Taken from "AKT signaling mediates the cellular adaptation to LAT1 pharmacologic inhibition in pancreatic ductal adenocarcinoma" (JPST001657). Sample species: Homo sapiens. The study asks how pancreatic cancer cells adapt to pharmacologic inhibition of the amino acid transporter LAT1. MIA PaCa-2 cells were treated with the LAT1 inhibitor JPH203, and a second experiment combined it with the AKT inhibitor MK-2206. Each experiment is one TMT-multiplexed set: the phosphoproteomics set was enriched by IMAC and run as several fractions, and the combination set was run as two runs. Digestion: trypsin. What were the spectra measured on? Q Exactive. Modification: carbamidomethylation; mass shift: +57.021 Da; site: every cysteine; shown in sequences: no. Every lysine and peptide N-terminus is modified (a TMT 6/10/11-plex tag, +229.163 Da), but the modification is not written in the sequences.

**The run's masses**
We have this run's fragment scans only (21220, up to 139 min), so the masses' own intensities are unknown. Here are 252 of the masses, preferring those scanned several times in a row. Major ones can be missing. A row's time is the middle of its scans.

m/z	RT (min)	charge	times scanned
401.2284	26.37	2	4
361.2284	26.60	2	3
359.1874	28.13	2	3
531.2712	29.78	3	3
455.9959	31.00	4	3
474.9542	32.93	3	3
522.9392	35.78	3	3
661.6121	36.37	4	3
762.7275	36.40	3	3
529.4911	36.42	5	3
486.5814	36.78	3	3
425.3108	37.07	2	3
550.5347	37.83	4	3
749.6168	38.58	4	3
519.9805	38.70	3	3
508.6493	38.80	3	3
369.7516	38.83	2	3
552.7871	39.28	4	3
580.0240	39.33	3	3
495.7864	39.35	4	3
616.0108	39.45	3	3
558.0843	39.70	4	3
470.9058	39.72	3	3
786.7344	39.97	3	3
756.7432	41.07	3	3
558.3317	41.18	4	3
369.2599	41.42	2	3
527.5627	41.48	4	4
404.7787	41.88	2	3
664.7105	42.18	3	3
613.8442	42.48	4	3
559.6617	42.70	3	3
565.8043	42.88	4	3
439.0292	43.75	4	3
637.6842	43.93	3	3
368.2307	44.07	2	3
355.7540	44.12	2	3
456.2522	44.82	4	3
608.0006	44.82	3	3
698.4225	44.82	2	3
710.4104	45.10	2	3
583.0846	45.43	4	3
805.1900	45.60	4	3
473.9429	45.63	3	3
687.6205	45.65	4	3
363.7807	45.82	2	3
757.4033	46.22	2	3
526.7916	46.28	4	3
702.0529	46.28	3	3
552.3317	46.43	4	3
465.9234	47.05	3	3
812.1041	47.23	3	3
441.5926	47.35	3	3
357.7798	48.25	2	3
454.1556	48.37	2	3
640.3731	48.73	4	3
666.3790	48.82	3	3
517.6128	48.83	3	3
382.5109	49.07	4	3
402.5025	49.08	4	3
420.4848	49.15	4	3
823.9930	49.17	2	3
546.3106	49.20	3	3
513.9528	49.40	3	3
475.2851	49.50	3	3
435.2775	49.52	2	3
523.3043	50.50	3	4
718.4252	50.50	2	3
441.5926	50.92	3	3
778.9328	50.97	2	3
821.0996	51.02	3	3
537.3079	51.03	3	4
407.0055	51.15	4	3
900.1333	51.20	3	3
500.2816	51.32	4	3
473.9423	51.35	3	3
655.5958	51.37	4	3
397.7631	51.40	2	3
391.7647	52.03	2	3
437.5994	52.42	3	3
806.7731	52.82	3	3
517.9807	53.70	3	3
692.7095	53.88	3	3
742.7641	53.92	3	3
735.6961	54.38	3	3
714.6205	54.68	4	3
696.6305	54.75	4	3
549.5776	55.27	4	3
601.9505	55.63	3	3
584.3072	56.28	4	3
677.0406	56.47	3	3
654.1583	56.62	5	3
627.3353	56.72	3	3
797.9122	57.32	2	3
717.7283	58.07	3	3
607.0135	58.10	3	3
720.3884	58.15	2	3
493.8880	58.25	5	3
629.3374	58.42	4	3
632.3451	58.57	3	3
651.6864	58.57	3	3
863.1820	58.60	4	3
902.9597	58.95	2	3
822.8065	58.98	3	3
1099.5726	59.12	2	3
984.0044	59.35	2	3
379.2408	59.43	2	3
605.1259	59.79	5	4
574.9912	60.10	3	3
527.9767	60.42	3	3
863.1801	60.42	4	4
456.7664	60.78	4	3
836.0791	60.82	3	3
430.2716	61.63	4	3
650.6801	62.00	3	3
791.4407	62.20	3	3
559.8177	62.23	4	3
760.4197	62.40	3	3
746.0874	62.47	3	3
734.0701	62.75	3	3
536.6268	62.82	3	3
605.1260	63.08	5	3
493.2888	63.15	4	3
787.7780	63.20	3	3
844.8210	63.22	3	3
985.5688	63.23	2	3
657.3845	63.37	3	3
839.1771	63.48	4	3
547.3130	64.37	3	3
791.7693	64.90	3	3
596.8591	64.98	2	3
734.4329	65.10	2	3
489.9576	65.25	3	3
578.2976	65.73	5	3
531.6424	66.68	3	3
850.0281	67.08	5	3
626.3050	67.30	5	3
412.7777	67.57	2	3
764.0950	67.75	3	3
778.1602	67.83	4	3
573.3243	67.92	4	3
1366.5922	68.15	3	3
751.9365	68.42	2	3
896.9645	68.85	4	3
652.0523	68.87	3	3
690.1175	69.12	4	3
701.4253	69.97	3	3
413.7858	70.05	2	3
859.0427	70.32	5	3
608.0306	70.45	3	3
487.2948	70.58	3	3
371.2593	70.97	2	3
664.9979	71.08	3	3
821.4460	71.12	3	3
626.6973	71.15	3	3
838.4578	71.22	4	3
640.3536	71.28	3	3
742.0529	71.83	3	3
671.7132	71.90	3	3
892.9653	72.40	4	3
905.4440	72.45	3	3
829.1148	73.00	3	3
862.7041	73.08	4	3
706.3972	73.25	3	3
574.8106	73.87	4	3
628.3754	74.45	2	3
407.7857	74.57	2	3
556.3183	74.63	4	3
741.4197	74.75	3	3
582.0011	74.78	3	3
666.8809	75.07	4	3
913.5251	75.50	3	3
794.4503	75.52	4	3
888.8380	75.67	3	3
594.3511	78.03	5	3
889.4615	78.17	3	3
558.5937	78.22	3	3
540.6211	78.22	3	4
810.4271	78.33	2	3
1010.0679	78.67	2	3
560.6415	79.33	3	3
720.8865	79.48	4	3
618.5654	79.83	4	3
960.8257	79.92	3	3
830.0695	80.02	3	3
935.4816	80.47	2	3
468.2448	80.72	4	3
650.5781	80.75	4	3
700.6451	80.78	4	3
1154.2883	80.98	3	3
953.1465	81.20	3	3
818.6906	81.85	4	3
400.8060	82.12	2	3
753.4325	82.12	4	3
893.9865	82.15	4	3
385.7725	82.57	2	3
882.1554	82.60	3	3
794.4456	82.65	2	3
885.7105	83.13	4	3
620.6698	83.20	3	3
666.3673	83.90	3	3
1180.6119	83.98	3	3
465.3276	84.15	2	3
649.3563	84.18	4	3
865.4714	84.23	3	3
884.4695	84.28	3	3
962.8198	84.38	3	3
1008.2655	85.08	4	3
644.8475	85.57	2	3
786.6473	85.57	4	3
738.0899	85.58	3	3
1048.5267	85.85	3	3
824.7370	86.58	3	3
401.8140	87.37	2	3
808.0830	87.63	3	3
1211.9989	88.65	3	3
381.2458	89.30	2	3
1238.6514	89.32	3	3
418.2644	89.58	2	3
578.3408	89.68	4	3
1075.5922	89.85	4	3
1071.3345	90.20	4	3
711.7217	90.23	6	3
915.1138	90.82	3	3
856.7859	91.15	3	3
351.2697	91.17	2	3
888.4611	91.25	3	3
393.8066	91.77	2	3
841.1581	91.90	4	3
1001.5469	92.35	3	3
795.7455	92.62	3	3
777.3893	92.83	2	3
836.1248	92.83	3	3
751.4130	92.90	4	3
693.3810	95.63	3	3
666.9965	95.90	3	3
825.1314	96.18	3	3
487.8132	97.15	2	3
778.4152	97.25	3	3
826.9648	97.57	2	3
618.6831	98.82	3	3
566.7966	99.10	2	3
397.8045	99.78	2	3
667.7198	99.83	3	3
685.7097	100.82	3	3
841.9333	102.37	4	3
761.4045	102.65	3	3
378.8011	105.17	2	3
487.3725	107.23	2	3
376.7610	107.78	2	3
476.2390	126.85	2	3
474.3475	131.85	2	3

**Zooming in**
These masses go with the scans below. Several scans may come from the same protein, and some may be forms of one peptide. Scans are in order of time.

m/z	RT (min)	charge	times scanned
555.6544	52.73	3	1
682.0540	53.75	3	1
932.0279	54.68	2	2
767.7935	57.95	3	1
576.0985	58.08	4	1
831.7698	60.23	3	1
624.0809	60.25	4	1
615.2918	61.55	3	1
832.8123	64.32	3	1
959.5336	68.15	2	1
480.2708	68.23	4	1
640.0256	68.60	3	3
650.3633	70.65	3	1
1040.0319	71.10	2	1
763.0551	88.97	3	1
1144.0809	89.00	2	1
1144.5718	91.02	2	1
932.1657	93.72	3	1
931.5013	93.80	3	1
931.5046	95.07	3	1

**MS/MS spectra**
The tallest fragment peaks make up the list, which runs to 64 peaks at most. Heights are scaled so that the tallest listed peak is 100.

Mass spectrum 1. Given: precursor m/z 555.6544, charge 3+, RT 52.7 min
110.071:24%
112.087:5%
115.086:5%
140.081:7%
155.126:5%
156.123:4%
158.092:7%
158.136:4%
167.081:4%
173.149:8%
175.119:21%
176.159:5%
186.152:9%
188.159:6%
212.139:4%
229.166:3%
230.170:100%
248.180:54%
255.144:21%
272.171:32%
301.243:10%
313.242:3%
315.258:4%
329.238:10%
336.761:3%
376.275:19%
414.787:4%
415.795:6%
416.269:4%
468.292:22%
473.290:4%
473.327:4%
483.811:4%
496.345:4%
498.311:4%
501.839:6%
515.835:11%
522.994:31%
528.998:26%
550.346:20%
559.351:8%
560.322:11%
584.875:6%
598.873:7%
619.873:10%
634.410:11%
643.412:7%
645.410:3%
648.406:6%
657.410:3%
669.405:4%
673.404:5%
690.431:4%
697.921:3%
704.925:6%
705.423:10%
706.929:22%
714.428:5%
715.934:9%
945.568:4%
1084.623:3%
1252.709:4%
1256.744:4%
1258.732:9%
Call: VSGSLKS(ph)PVPR
Assignment confidence: 0.99
What each peak is: 175.119 (y1 +R), 272.171 (y2 +P), 468.292 (y4 +PV), 329.238 (b1 +V), 416.269 (b2 +S), 473.290 (b3 +G), 560.322 (b4 +S), 673.404 (b5 +L), 515.835 (b6(2+) +K), 158.092 (y1-NH3), 255.144 (y2-NH3), 619.873 (y10-H3PO4(2+)), 550.346 (b7-H3PO4(2+)), 598.873 (b8-H3PO4(2+)), 648.406 (b9-H3PO4(2+)), 301.243 (a1), 645.410 (a5), 522.994 (precursor-H3PO4(3+)), 112.087 (imm(R-NH3)), 230.170 (whole tag)

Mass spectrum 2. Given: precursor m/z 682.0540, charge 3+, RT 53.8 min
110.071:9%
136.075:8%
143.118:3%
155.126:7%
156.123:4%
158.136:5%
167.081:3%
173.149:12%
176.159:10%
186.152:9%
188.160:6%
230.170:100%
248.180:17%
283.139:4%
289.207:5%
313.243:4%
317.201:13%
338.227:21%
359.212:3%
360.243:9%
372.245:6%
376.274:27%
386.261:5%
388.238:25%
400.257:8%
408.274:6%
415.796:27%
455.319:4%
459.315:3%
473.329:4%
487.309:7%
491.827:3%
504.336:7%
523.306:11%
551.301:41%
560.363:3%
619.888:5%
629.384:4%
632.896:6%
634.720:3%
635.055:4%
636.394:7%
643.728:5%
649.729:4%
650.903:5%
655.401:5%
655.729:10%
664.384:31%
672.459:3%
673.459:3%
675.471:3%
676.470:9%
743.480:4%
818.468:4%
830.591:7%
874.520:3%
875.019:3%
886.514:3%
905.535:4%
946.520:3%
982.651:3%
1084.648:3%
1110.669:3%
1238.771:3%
Call: SAYLPGQTS(ph)PKK
Assignment confidence: 0.55
Other contenders: SAYLPGQT(ph)SPKK (0.45)
What each peak is, assuming the first: 376.274 (y1 +K), 830.591 (y3 +PK), 415.796 (y3(2+)), 317.201 (b1 +S), 388.238 (b2 +A), 551.301 (b3 +Y), 664.384 (b4 +L), 946.520 (b7 +PGQ), 289.207 (a1), 360.243 (a2), 523.306 (a3), 636.394 (a4), 283.139 (internal PGQ), 136.075 (imm(Y)), 230.170 (whole tag)

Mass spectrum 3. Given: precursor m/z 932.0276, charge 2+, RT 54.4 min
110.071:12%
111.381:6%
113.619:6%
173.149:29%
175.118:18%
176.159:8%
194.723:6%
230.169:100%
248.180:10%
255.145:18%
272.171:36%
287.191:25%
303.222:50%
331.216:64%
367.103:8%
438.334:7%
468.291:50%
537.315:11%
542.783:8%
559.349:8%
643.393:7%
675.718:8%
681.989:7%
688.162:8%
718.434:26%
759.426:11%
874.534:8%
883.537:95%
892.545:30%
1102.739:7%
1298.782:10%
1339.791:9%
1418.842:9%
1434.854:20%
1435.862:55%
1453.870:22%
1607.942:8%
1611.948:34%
Against scan 1, the neutral mass is about 198.10 Da heavier. The peaks in common include that scan's y1, y2 and y4.
Call: TPVSGSLKS(ph)PVPR
Assignment confidence: 0.85
Other contenders: something unlisted (0.15)
What each peak is: 175.118 (y1 +R), 272.171 (y2 +P), 468.291 (y4 +PV), 331.216 (b1 +T), 255.145 (y2-NH3), 537.315 (y5-H3PO4), 1434.854 (y12-H3PO4), 303.222 (a1), 230.169 (whole tag)

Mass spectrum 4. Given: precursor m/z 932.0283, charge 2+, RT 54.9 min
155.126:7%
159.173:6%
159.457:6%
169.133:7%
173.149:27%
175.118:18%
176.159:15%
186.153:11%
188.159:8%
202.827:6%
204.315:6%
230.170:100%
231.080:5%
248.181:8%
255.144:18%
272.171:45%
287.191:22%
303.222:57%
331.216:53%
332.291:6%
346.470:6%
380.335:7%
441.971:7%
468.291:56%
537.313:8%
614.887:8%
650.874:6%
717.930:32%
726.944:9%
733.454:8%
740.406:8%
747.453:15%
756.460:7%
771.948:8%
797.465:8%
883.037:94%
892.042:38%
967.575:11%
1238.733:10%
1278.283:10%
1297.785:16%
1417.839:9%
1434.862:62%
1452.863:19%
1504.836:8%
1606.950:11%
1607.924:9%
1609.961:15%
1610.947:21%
The same precursor as scan 3. Recurring here: scan 3's b1, y1, y2 and y4.
Call: TPVSGSLKS(ph)PVPR
Assignment confidence: 0.98
What each peak is: 175.118 (y1 +R), 272.171 (y2 +P), 468.291 (y4 +PV), 331.216 (b1 +T), 614.887 (b8(2+)), 255.144 (y2-NH3), 537.313 (y5-H3PO4), 1238.733 (y10-H3PO4), 1434.862 (y12-H3PO4), 717.930 (y12-H3PO4(2+)), 740.406 (b6-H2O), 1297.785 (b9-H3PO4), 747.453 (b11-H3PO4(2+)), 303.222 (a1), 883.037 (precursor-H3PO4(2+)), 230.170 (whole tag)

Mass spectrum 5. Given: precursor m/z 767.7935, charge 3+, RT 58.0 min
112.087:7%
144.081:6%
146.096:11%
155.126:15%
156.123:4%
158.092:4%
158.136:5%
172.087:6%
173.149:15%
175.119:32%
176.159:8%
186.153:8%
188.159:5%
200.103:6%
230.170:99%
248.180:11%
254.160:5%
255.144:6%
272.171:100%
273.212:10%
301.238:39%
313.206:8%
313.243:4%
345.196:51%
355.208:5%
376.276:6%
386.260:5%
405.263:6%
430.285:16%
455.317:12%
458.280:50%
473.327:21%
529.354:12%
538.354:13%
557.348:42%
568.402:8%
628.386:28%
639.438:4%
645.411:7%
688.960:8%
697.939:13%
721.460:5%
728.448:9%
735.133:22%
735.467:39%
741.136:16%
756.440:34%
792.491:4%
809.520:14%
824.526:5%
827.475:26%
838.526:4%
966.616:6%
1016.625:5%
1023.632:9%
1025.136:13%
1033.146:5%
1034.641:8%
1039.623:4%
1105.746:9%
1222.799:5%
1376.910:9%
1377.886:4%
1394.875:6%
Call: DLVAQAPLKPKT(ph)PR
Assignment confidence: 0.99
What each peak is: 175.119 (y1 +R), 272.171 (y2 +P), 345.196 (b1 +D), 458.280 (b2 +L), 557.348 (b3 +V), 628.386 (b4 +A), 756.440 (b5 +Q), 827.475 (b6 +A), 1394.875 (b9 +PLK), 697.939 (b9(2+)), 158.092 (y1-NH3), 254.160 (y2-H2O), 255.144 (y2-NH3), 355.208 (y3-H3PO4), 809.520 (y5-H3PO4), 405.263 (y5-H3PO4(2+)), 1376.910 (y8-H3PO4), 688.960 (y8-H3PO4(2+)), 966.616 (b12-H3PO4(2+)), 430.285 (a2), 529.354 (a3), 728.448 (a5), 735.133 (precursor-H3PO4(3+)), 200.103 (internal AQ), 455.317 (internal KP), 568.402 (internal PLK), 639.438 (internal APLK), 112.087 (imm(R-NH3)), 230.170 (whole tag), 735.467 (precursor-H3PO4(3+) isotope)

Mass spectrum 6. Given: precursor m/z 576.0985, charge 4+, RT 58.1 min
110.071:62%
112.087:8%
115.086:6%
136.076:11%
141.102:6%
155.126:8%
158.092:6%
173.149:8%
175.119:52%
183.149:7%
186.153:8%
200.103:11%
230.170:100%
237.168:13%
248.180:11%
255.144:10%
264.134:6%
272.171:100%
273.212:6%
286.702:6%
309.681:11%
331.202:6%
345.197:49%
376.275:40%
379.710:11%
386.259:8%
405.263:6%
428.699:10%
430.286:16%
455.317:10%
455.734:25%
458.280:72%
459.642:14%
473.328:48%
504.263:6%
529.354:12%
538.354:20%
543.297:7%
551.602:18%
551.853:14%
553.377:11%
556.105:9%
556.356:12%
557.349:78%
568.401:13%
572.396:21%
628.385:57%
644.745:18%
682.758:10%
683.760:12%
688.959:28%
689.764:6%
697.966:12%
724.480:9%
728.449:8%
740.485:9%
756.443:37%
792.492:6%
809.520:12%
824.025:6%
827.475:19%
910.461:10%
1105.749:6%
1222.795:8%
Same neutral mass as scan 5, at another charge and at about the same time. The peaks in common include scan 5's b1, b2, b3, b4, b5, b6, y1 and y2.
Call: DLVAQAPLKPKT(ph)PR
Assignment confidence: 0.99
What each peak is: 175.119 (y1 +R), 272.171 (y2 +P), 345.197 (b1 +D), 458.280 (b2 +L), 557.349 (b3 +V), 628.385 (b4 +A), 756.443 (b5 +Q), 827.475 (b6 +A), 158.092 (y1-NH3), 255.144 (y2-NH3), 809.520 (y5-H3PO4), 405.263 (y5-H3PO4(2+)), 688.959 (y8-H3PO4(2+)), 724.480 (y9-H3PO4(2+)), 824.025 (y11-H3PO4(2+)), 430.286 (a2), 529.354 (a3), 728.449 (a5), 551.602 (precursor-H3PO4(4+)), 200.103 (internal AQ), 455.317 (internal KP), 568.401 (internal PLK), 112.087 (imm(R-NH3)), 230.170 (whole tag), 551.853 (precursor-H3PO4(4+) isotope)

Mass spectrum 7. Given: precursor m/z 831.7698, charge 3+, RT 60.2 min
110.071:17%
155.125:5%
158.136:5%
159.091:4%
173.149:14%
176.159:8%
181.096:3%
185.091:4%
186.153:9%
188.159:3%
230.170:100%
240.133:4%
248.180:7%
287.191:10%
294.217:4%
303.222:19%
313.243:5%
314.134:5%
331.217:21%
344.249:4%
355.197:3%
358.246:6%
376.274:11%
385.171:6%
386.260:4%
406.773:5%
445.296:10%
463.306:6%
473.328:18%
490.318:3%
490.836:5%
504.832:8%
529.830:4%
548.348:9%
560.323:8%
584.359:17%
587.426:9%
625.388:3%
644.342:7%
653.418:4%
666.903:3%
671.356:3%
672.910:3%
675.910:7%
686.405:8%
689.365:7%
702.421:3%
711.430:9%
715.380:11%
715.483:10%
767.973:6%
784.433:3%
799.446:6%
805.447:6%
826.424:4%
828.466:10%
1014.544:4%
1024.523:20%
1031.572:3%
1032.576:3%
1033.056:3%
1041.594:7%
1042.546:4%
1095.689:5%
Call: TPSEALWKPTHEDS(ph)K
Assignment confidence: 0.90
Other contenders: TPSEALWKPT(ph)HEDSK (0.05)
What each peak is, assuming the first: 376.274 (y1 +K), 331.217 (b1 +T), 644.342 (b4 +PSE), 715.380 (b5 +A), 828.466 (b6 +L), 1014.544 (b7 +W), 686.405 (b8(2+) +K), 445.296 (y2-H3PO4), 560.323 (y3-H3PO4), 689.365 (y4-H3PO4), 385.171 (y4-H2O(2+)), 826.424 (y5-H3PO4), 1024.523 (y7-H3PO4), 784.433 (y9-H3PO4(2+)), 1033.056 (y14-H3PO4(2+)), 303.222 (a1), 314.134 (internal PSE), 110.071 (imm(H)), 159.091 (imm(W)), 230.170 (whole tag)

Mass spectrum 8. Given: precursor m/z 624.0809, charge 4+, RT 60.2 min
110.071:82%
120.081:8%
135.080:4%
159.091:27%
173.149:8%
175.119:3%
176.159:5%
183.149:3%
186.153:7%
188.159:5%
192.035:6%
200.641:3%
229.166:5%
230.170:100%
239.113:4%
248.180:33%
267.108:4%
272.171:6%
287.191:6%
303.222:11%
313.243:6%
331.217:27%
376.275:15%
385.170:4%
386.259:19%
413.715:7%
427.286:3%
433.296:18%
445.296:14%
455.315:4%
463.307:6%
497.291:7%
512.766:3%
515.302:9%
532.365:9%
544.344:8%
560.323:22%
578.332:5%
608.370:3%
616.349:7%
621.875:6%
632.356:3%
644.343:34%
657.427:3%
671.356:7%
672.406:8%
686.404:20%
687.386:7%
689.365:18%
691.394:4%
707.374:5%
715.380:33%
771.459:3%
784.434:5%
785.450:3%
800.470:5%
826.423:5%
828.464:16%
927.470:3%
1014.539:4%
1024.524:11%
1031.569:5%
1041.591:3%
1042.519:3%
The same neutral mass as scan 7, in a different charge state and at about the same time. The peaks in common include scan 7's b1, b4, b5, b6, b7, b8(2+) and y1.
Call: TPSEALWKPTHEDS(ph)K
Assignment confidence: 0.85
Other contenders: TPSEALWKPT(ph)HEDSK (0.10)
What each peak is, assuming the first: 376.275 (y1 +K), 331.217 (b1 +T), 515.302 (b3 +PS), 644.343 (b4 +E), 715.380 (b5 +A), 828.464 (b6 +L), 1014.539 (b7 +W), 686.404 (b8(2+) +K), 785.450 (b10(2+) +PT), 445.296 (y2-H3PO4), 560.323 (y3-H3PO4), 689.365 (y4-H3PO4), 385.170 (y4-H2O(2+)), 826.423 (y5-H3PO4), 413.715 (y5-H3PO4(2+)), 927.470 (y6-H3PO4), 1024.524 (y7-H3PO4), 512.766 (y7-H3PO4(2+)), 691.394 (y8-H3PO4(2+)), 784.434 (y9-H3PO4(2+)), 497.291 (b3-H2O), 303.222 (a1), 616.349 (a4), 687.386 (a5), 800.470 (a6), 239.113 (internal TH), 267.108 (internal HE), 455.315 (internal KP), 544.344 (internal WK), 657.427 (internal LWK), 110.071 (imm(H)), 159.091 (imm(W)), 230.170 (whole tag)

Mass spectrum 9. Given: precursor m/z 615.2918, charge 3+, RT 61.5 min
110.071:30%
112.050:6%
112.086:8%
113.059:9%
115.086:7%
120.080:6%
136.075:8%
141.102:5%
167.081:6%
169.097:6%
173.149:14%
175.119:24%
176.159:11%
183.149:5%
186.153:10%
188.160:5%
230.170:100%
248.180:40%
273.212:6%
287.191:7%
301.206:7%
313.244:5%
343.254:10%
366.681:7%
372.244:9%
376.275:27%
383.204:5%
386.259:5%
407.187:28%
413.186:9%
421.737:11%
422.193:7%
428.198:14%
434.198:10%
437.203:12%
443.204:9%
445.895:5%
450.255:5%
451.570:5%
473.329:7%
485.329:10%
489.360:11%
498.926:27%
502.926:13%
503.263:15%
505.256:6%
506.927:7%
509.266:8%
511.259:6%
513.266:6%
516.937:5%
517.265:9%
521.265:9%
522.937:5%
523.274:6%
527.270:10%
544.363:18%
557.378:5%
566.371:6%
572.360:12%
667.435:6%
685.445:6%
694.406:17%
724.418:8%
Call: no reliable match

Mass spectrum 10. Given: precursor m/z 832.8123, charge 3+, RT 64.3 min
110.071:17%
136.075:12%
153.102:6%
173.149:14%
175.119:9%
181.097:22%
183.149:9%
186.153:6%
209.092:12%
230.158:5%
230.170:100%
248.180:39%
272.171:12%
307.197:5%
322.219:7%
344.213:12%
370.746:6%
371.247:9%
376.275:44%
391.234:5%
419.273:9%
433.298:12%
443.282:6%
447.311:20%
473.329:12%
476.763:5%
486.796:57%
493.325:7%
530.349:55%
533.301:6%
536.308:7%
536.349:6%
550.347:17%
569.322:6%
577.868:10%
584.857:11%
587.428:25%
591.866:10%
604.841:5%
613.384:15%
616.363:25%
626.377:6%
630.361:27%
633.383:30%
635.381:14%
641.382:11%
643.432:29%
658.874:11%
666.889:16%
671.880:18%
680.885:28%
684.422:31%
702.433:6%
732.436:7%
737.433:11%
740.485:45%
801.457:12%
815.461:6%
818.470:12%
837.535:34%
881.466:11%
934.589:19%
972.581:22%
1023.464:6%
Call: unassigned

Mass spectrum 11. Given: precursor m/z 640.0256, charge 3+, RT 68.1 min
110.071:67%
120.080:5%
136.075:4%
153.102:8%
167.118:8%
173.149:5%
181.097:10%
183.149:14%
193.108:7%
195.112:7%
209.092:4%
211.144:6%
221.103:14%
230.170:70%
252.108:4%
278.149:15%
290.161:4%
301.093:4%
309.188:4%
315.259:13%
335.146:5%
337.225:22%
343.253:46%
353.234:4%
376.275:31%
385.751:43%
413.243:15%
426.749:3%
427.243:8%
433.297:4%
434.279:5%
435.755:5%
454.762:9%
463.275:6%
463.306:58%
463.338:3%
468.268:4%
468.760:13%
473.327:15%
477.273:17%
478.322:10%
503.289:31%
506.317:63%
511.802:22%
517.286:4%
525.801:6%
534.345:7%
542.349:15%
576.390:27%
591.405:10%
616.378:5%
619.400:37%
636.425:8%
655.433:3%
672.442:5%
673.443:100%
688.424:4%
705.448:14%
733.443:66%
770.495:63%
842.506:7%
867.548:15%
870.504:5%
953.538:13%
Call: LYINHT(ph)PPPLSK
Assignment confidence: 0.99
What each peak is: 376.275 (y1 +K), 463.306 (y2 +S), 576.390 (y3 +L), 673.443 (y4 +P), 337.225 (y4(2+)), 770.495 (y5 +P), 385.751 (y5(2+)), 867.548 (y6 +P), 434.279 (y6(2+)), 343.253 (b1 +L), 506.317 (b2 +Y), 619.400 (b3 +I), 733.443 (b4 +N), 870.504 (b5 +H), 435.755 (b5(2+)), 655.433 (y4-H2O), 426.749 (b5-H2O(2+)), 427.243 (b5-NH3(2+)), 953.538 (b6-H3PO4), 477.273 (b6-H3PO4(2+)), 525.801 (b7-H3PO4(2+)), 315.259 (a1), 478.322 (a2), 591.405 (a3), 705.448 (a4), 842.506 (a5), 167.118 (internal PP-CO), 183.149 (internal PL-CO), 195.112 (internal PP), 211.144 (internal PL), 252.108 (internal NH), 110.071 (imm(H)), 136.075 (imm(Y)), 230.170 (whole tag)

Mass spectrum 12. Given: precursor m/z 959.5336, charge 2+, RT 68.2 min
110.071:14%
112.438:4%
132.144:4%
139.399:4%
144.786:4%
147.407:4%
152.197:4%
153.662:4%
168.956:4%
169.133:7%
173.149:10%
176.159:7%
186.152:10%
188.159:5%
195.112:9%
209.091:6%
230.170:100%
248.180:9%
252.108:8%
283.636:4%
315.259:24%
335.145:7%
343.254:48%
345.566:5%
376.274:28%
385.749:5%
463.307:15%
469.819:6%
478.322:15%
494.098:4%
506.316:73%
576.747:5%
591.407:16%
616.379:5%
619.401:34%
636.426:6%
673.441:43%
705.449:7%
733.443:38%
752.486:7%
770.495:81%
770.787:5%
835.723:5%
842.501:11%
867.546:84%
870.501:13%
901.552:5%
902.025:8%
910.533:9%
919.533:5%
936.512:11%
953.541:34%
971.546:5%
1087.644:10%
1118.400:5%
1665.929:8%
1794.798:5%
Same neutral mass as scan 11, at another charge and at about the same time. Recurring here: scan 11's b3, b4, b5, y1, y2, y4, y5 and y6.
Call: LYINHT(ph)PPPLSK
Assignment confidence: 0.99
What each peak is: 376.274 (y1 +K), 463.307 (y2 +S), 673.441 (y4 +PL), 770.495 (y5 +P), 867.546 (y6 +P), 343.254 (b1 +L), 506.316 (b2 +Y), 619.401 (b3 +I), 733.443 (b4 +N), 870.501 (b5 +H), 752.486 (y5-H2O), 1087.644 (y8-H3PO4), 953.541 (b6-H3PO4), 315.259 (a1), 478.322 (a2), 591.407 (a3), 705.449 (a4), 842.501 (a5), 195.112 (internal PP), 252.108 (internal NH), 110.071 (imm(H)), 230.170 (whole tag)

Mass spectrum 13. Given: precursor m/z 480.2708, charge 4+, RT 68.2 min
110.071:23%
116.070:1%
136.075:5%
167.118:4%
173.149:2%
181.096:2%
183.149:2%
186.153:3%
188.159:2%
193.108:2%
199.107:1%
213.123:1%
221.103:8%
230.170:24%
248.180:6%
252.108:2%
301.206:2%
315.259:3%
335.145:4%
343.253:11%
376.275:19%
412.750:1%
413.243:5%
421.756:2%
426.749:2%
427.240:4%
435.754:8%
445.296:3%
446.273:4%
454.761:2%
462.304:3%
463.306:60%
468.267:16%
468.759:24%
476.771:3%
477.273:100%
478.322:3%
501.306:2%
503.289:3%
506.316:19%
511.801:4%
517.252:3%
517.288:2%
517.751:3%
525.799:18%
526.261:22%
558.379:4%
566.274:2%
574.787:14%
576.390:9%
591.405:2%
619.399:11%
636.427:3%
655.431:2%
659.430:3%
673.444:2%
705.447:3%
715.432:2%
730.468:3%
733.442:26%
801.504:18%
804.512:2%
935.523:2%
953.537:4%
The same neutral mass as scan 11, at another charge and at about the same time. The peaks in common include scan 11's b2, b3, b4, b5(2+), y1, y2, y3 and y4.
Call: LYINHT(ph)PPPLSK
Assignment confidence: 0.99
What each peak is: 376.275 (y1 +K), 463.306 (y2 +S), 576.390 (y3 +L), 673.444 (y4 +P), 343.253 (b1 +L), 506.316 (b2 +Y), 619.399 (b3 +I), 733.442 (b4 +N), 435.754 (b5(2+) +H), 526.261 (b6(2+) +T(ph)), 574.787 (b7(2+) +P), 445.296 (y2-H2O), 558.379 (y3-H2O), 655.431 (y4-H2O), 715.432 (b4-H2O), 426.749 (b5-H2O(2+)), 427.240 (b5-NH3(2+)), 953.537 (b6-H3PO4), 477.273 (b6-H3PO4(2+)), 517.252 (b6-H2O(2+)), 517.751 (b6-NH3(2+)), 525.799 (b7-H3PO4(2+)), 566.274 (b7-NH3(2+)), 315.259 (a1), 478.322 (a2), 591.405 (a3), 705.447 (a4), 252.108 (internal NH), 110.071 (imm(H)), 136.075 (imm(Y)), 230.170 (whole tag)

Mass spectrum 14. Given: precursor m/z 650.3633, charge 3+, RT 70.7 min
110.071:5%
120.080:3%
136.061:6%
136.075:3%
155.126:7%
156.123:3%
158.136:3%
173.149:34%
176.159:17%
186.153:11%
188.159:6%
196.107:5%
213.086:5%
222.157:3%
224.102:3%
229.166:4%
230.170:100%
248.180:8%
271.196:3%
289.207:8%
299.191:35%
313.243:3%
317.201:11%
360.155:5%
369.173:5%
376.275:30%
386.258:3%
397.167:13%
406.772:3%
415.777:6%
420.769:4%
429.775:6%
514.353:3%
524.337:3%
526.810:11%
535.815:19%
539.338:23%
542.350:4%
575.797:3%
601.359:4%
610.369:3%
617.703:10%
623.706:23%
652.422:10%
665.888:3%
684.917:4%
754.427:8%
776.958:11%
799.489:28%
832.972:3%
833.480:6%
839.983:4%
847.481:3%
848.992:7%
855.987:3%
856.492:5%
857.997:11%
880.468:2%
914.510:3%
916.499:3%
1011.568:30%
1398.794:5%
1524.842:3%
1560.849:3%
Call: S(ph)PSKPDFLYK
Assignment confidence: 0.99
What each peak is: 376.275 (y1 +K), 539.338 (y2 +Y), 652.422 (y3 +L), 799.489 (y4 +F), 914.510 (y5 +D), 1011.568 (y6 +P), 684.917 (y7(2+) +K), 776.958 (y9(2+) +PS), 397.167 (b1 +S(ph)), 575.797 (b6(2+)), 420.769 (b4-H3PO4(2+)), 526.810 (b6-H3PO4(2+)), 369.173 (a1), 617.703 (precursor-H3PO4(3+)), 360.155 (internal PDF), 524.337 (internal PSK-H2O), 542.350 (internal PSK), 754.427 (internal PSKPD), 120.080 (imm(F)), 136.075 (imm(Y)), 230.170 (whole tag)

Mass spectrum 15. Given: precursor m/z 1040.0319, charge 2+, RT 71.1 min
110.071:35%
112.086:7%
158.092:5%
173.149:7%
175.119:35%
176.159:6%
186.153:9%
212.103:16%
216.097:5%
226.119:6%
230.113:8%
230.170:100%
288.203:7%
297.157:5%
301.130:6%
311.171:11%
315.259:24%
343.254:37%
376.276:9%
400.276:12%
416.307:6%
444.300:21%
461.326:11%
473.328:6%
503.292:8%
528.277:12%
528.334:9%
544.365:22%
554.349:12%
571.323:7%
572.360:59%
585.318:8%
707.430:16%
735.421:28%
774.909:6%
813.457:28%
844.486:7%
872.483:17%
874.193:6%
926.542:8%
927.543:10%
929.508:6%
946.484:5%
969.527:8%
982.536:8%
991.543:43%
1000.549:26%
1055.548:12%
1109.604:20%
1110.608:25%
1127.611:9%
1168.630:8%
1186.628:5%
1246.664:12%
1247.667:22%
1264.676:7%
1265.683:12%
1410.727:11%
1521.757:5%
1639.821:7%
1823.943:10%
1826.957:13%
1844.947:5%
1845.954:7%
Call: LTQYHGGS(ph)LPNVSQLR
Assignment confidence: 0.99
What each peak is: 175.119 (y1 +R), 288.203 (y2 +L), 503.292 (y4 +SQ), 813.457 (y7 +PNV), 926.542 (y8 +L), 343.254 (b1 +L), 444.300 (b2 +T), 572.360 (b3 +Q), 735.421 (b4 +Y), 872.483 (b5 +H), 929.508 (b6 +G), 158.092 (y1-NH3), 1109.604 (y11-H3PO4), 1246.664 (y12-H3PO4), 554.349 (b3-H2O), 1055.548 (b8-H3PO4), 528.277 (b8-H3PO4(2+)), 1168.630 (b9-H3PO4), 1265.683 (b10-H3PO4), 315.259 (a1), 416.307 (a2), 544.365 (a3), 707.430 (a4), 844.486 (a5), 212.103 (internal PN), 216.097 (internal SQ), 230.113 (internal TQ), 301.130 (internal YH), 311.171 (internal PNV), 110.071 (imm(H)), 112.086 (imm(R-NH3)), 230.170 (whole tag), 1110.608 (y11-H3PO4 isotope)

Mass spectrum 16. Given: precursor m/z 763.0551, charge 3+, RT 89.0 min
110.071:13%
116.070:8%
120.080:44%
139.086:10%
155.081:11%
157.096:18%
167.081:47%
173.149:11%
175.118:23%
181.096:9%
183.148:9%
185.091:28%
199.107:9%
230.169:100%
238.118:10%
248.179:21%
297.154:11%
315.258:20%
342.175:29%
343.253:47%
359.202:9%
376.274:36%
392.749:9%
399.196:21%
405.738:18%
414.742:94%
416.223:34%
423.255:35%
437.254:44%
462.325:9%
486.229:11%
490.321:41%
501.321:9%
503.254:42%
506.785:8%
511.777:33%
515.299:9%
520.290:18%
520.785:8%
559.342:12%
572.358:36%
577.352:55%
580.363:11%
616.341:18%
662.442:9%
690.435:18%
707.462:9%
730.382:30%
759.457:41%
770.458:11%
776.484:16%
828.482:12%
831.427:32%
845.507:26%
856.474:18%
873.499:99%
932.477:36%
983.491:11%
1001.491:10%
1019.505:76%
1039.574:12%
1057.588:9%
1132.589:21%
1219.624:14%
Call: LFSLS(ph)NPSLSTTNLSGPSR
Assignment confidence: 0.99
What each peak is: 175.118 (y1 +R), 359.202 (y3 +PS), 416.223 (y4 +G), 503.254 (y5 +S), 616.341 (y6 +L), 730.382 (y7 +N), 831.427 (y8 +T), 932.477 (y9 +T), 1019.505 (y10 +S), 1132.589 (y11 +L), 1219.624 (y12 +S), 343.253 (b1 +L), 490.321 (b2 +F), 577.352 (b3 +S), 690.435 (b4 +L), 342.175 (y3-NH3), 399.196 (y4-NH3), 486.229 (y5-NH3), 1001.491 (y10-H2O), 559.342 (b3-H2O), 759.457 (b5-H3PO4), 873.499 (b6-H3PO4), 1057.588 (b8-H3PO4), 315.258 (a1), 462.325 (a2), 662.442 (a4), 155.081 (internal GP), 157.096 (internal PS-CO), 167.081 (internal PS-H2O), 185.091 (internal PS), 120.080 (imm(F)), 230.169 (whole tag)

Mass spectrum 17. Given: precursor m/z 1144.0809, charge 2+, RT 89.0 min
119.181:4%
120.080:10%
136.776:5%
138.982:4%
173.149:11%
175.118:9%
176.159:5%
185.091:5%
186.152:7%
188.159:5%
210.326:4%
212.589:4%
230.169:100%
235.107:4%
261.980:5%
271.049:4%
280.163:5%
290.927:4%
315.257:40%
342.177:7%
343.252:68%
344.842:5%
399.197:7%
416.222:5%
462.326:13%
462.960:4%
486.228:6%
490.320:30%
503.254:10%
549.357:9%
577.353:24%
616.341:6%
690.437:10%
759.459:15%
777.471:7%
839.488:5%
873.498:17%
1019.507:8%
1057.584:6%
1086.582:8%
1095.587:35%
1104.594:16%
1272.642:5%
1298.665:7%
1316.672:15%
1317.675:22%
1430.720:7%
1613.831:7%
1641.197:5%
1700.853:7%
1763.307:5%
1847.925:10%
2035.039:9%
Same neutral mass as scan 16, at another charge and at about the same time. Shared peaks include that scan's b2, b3, b4, y1, y4, y5, y6 and y10.
Call: LFSLS(ph)NPSLSTTNLSGPSR
Assignment confidence: 0.98
What each peak is: 175.118 (y1 +R), 416.222 (y4 +GPS), 503.254 (y5 +S), 616.341 (y6 +L), 1019.507 (y10), 1316.672 (y13 +PSL), 1430.720 (y14 +N), 343.252 (b1 +L), 490.320 (b2 +F), 577.353 (b3 +S), 690.437 (b4 +L), 342.177 (y3-NH3), 399.197 (y4-NH3), 486.228 (y5-NH3), 1298.665 (y13-H2O), 759.459 (b5-H3PO4), 873.498 (b6-H3PO4), 1057.584 (b8-H3PO4), 315.257 (a1), 462.326 (a2), 549.357 (a3), 185.091 (internal PS), 235.107 (internal FS), 120.080 (imm(F)), 230.169 (whole tag), 1317.675 (y13 isotope)

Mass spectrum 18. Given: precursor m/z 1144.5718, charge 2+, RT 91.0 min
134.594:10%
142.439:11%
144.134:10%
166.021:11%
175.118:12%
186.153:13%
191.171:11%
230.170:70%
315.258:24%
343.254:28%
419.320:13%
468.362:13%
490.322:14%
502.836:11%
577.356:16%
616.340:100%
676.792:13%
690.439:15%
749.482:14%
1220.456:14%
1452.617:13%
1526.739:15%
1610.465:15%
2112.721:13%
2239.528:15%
Compared with scan 17, the neutral mass is about 0.98 Da heavier. The peaks in common include scan 17's b1, b2, b3, b4, y1 and y6.
Call: LFSLS(ph)NPSLSTTN(deam)LSGPSR
Assignment confidence: 0.80
Other contenders: something unlisted (0.20)
What each peak is: 175.118 (y1 +R), 616.340 (y6), 343.254 (b1 +L), 490.322 (b2 +F), 577.356 (b3 +S), 690.439 (b4 +L), 315.258 (a1), 230.170 (whole tag)

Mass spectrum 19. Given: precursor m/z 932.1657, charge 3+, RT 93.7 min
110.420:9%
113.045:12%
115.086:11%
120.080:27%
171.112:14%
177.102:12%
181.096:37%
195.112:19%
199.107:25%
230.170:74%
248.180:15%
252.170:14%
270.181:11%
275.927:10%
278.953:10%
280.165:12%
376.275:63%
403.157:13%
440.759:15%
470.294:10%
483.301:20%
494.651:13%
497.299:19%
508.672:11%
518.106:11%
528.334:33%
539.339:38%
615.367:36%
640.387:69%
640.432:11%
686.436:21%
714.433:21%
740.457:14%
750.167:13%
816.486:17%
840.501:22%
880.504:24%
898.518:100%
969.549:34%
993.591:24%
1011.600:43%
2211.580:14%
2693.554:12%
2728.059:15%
Call: LGQSVT(ph)TIPTVGFNVETVTYK isolated at M+2
Assignment confidence: 0.45
Other contenders: LGQSVTT(ph)IPTVGFNVETVTYK isolated at M+2 (0.40); LGQSVT(ph)TIPTVGFN(deam)VETVTYK isolated at M+1 (0.10)
What each peak is, assuming the first: 376.275 (y1 +K), 539.339 (y2 +Y), 640.387 (y3 +T), 840.501 (y5 +TV), 969.549 (y6 +E), 528.334 (b3 +LGQ), 615.367 (b4 +S), 714.433 (b5 +V), 898.518 (b7-H3PO4), 1011.600 (b8-H3PO4), 686.436 (a5), 171.112 (internal PT-CO), 181.096 (internal PT-H2O), 199.107 (internal PT), 120.080 (imm(F)), 230.170 (whole tag)

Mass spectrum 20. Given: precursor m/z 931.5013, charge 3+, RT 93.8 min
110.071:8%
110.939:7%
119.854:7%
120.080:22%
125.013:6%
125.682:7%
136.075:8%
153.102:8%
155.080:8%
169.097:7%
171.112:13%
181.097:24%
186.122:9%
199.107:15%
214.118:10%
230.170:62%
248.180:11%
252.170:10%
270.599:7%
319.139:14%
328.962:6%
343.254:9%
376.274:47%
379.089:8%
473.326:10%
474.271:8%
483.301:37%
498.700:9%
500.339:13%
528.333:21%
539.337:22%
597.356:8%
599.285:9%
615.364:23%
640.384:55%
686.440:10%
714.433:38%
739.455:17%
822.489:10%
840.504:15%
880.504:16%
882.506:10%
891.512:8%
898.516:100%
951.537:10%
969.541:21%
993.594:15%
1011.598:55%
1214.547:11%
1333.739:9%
Call: LGQSVTT(ph)IPTVGFNVETVTYK
Assignment confidence: 0.60
Other contenders: LGQSVT(ph)TIPTVGFNVETVTYK (0.35)
What each peak is, assuming the first: 376.274 (y1 +K), 539.337 (y2 +Y), 640.384 (y3 +T), 739.455 (y4 +V), 840.504 (y5 +T), 969.541 (y6 +E), 343.254 (b1 +L), 528.333 (b3 +GQ), 615.364 (b4 +S), 714.433 (b5 +V), 822.489 (y5-H2O), 951.537 (y6-H2O), 597.356 (b4-H2O), 898.516 (b7-H3PO4), 1011.598 (b8-H3PO4), 500.339 (a3), 686.440 (a5), 171.112 (internal PT-CO), 181.097 (internal PT-H2O), 186.122 (internal NV-CO), 199.107 (internal PT), 214.118 (internal NV), 319.139 (internal GFN), 120.080 (imm(F)), 136.075 (imm(Y)), 230.170 (whole tag)

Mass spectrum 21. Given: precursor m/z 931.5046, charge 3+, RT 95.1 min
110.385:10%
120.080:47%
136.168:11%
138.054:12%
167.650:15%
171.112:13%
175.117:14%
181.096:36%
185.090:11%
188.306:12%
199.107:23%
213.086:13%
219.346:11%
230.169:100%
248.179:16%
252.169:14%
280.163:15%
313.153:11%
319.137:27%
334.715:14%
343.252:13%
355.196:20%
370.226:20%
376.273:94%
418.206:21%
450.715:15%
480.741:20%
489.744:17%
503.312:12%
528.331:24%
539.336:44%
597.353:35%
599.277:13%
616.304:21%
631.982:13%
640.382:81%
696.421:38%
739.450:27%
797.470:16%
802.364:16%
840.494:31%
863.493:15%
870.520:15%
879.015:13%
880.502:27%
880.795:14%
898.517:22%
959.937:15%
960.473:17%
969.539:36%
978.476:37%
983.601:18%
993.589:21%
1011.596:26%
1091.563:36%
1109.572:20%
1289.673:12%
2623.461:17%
Call: LGQS(ph)VTTIPTVGFNVETVTYK
Assignment confidence: 0.95
What each peak is: 376.273 (y1 +K), 539.336 (y2 +Y), 640.382 (y3 +T), 739.450 (y4 +V), 370.226 (y4(2+)), 840.494 (y5 +T), 969.539 (y6 +E), 343.252 (b1 +L), 528.331 (b3 +GQ), 1109.572 (b8), 597.353 (b4-H3PO4), 696.421 (b5-H3PO4), 797.470 (b6-H3PO4), 898.517 (b7-H3PO4), 978.476 (b7-H2O), 1011.596 (b8-H3PO4), 1091.563 (b8-H2O), 1289.673 (b10-H2O), 171.112 (internal PT-CO), 181.096 (internal PT-H2O), 199.107 (internal PT), 319.137 (internal GFN), 355.196 (internal PTVG), 418.206 (internal VGFN), 616.304 (internal PTVGFN), 120.080 (imm(F)), 230.169 (whole tag)

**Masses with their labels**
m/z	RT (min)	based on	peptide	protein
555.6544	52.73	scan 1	VSGSLKS(ph)PVPR	THOC2
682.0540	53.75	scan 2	SAYLPGQTS(ph)PKK (site uncertain)	BTBD7
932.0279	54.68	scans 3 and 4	TPVSGSLKS(ph)PVPR	THOC2
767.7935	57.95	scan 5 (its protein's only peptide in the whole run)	DLVAQAPLKPKT(ph)PR	MTA2 (rests on one peptide)
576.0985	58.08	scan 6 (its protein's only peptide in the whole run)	DLVAQAPLKPKT(ph)PR	MTA2 (rests on one peptide)
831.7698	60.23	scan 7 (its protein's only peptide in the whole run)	TPSEALWKPTHEDS(ph)K (site uncertain)	GTF3C4 (rests on one peptide)
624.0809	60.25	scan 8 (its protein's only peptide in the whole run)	TPSEALWKPTHEDS(ph)K (site uncertain)	GTF3C4 (rests on one peptide)
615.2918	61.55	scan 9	not assigned	-
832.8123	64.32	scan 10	not assigned	-
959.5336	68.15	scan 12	LYINHT(ph)PPPLSK	THOC2
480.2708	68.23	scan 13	LYINHT(ph)PPPLSK	THOC2
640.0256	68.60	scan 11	LYINHT(ph)PPPLSK	THOC2
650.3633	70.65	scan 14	S(ph)PSKPDFLYK	BTBD7
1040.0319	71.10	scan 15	LTQYHGGS(ph)LPNVSQLR	CRTC3
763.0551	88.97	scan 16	LFSLS(ph)NPSLSTTNLSGPSR	CRTC3
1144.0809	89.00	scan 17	LFSLS(ph)NPSLSTTNLSGPSR	CRTC3
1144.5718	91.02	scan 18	LFSLS(ph)NPSLSTTN(deam)LSGPSR (uncertain)	CRTC3, if the peptide is right
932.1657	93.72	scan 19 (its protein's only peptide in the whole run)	LGQSVT(ph)TIPTVGFNVETVTYK isolated at M+2 (modification uncertain)	ARF6 (rests on one peptide)
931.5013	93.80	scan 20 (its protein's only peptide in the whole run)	LGQSVTT(ph)IPTVGFNVETVTYK (site uncertain)	ARF6 (rests on one peptide)
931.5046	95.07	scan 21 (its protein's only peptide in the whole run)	LGQS(ph)VTTIPTVGFNVETVTYK	ARF6 (rests on one peptide)

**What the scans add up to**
- Scans 1, 3, 4, 11, 12 and 13: 3 peptides of THO complex subunit 2 (THOC2, Q8NI27). These scans cover residues 1385-1397 and 1438-1449 of its 1593 residues.
- Scans 2 and 14: 2 peptides of BTB/POZ domain-containing protein 7 (BTBD7, Q9P203). These scans cover residues 990-1001 and 1119-1128 of its 1132 residues.
- Scans 15, 16 and 17: 2 peptides of CREB-regulated transcription coactivator 3 (CRTC3, Q6UUV7). These scans cover residues 55-70 and 366-384 of its 619 residues. Scan 18 may belong here too.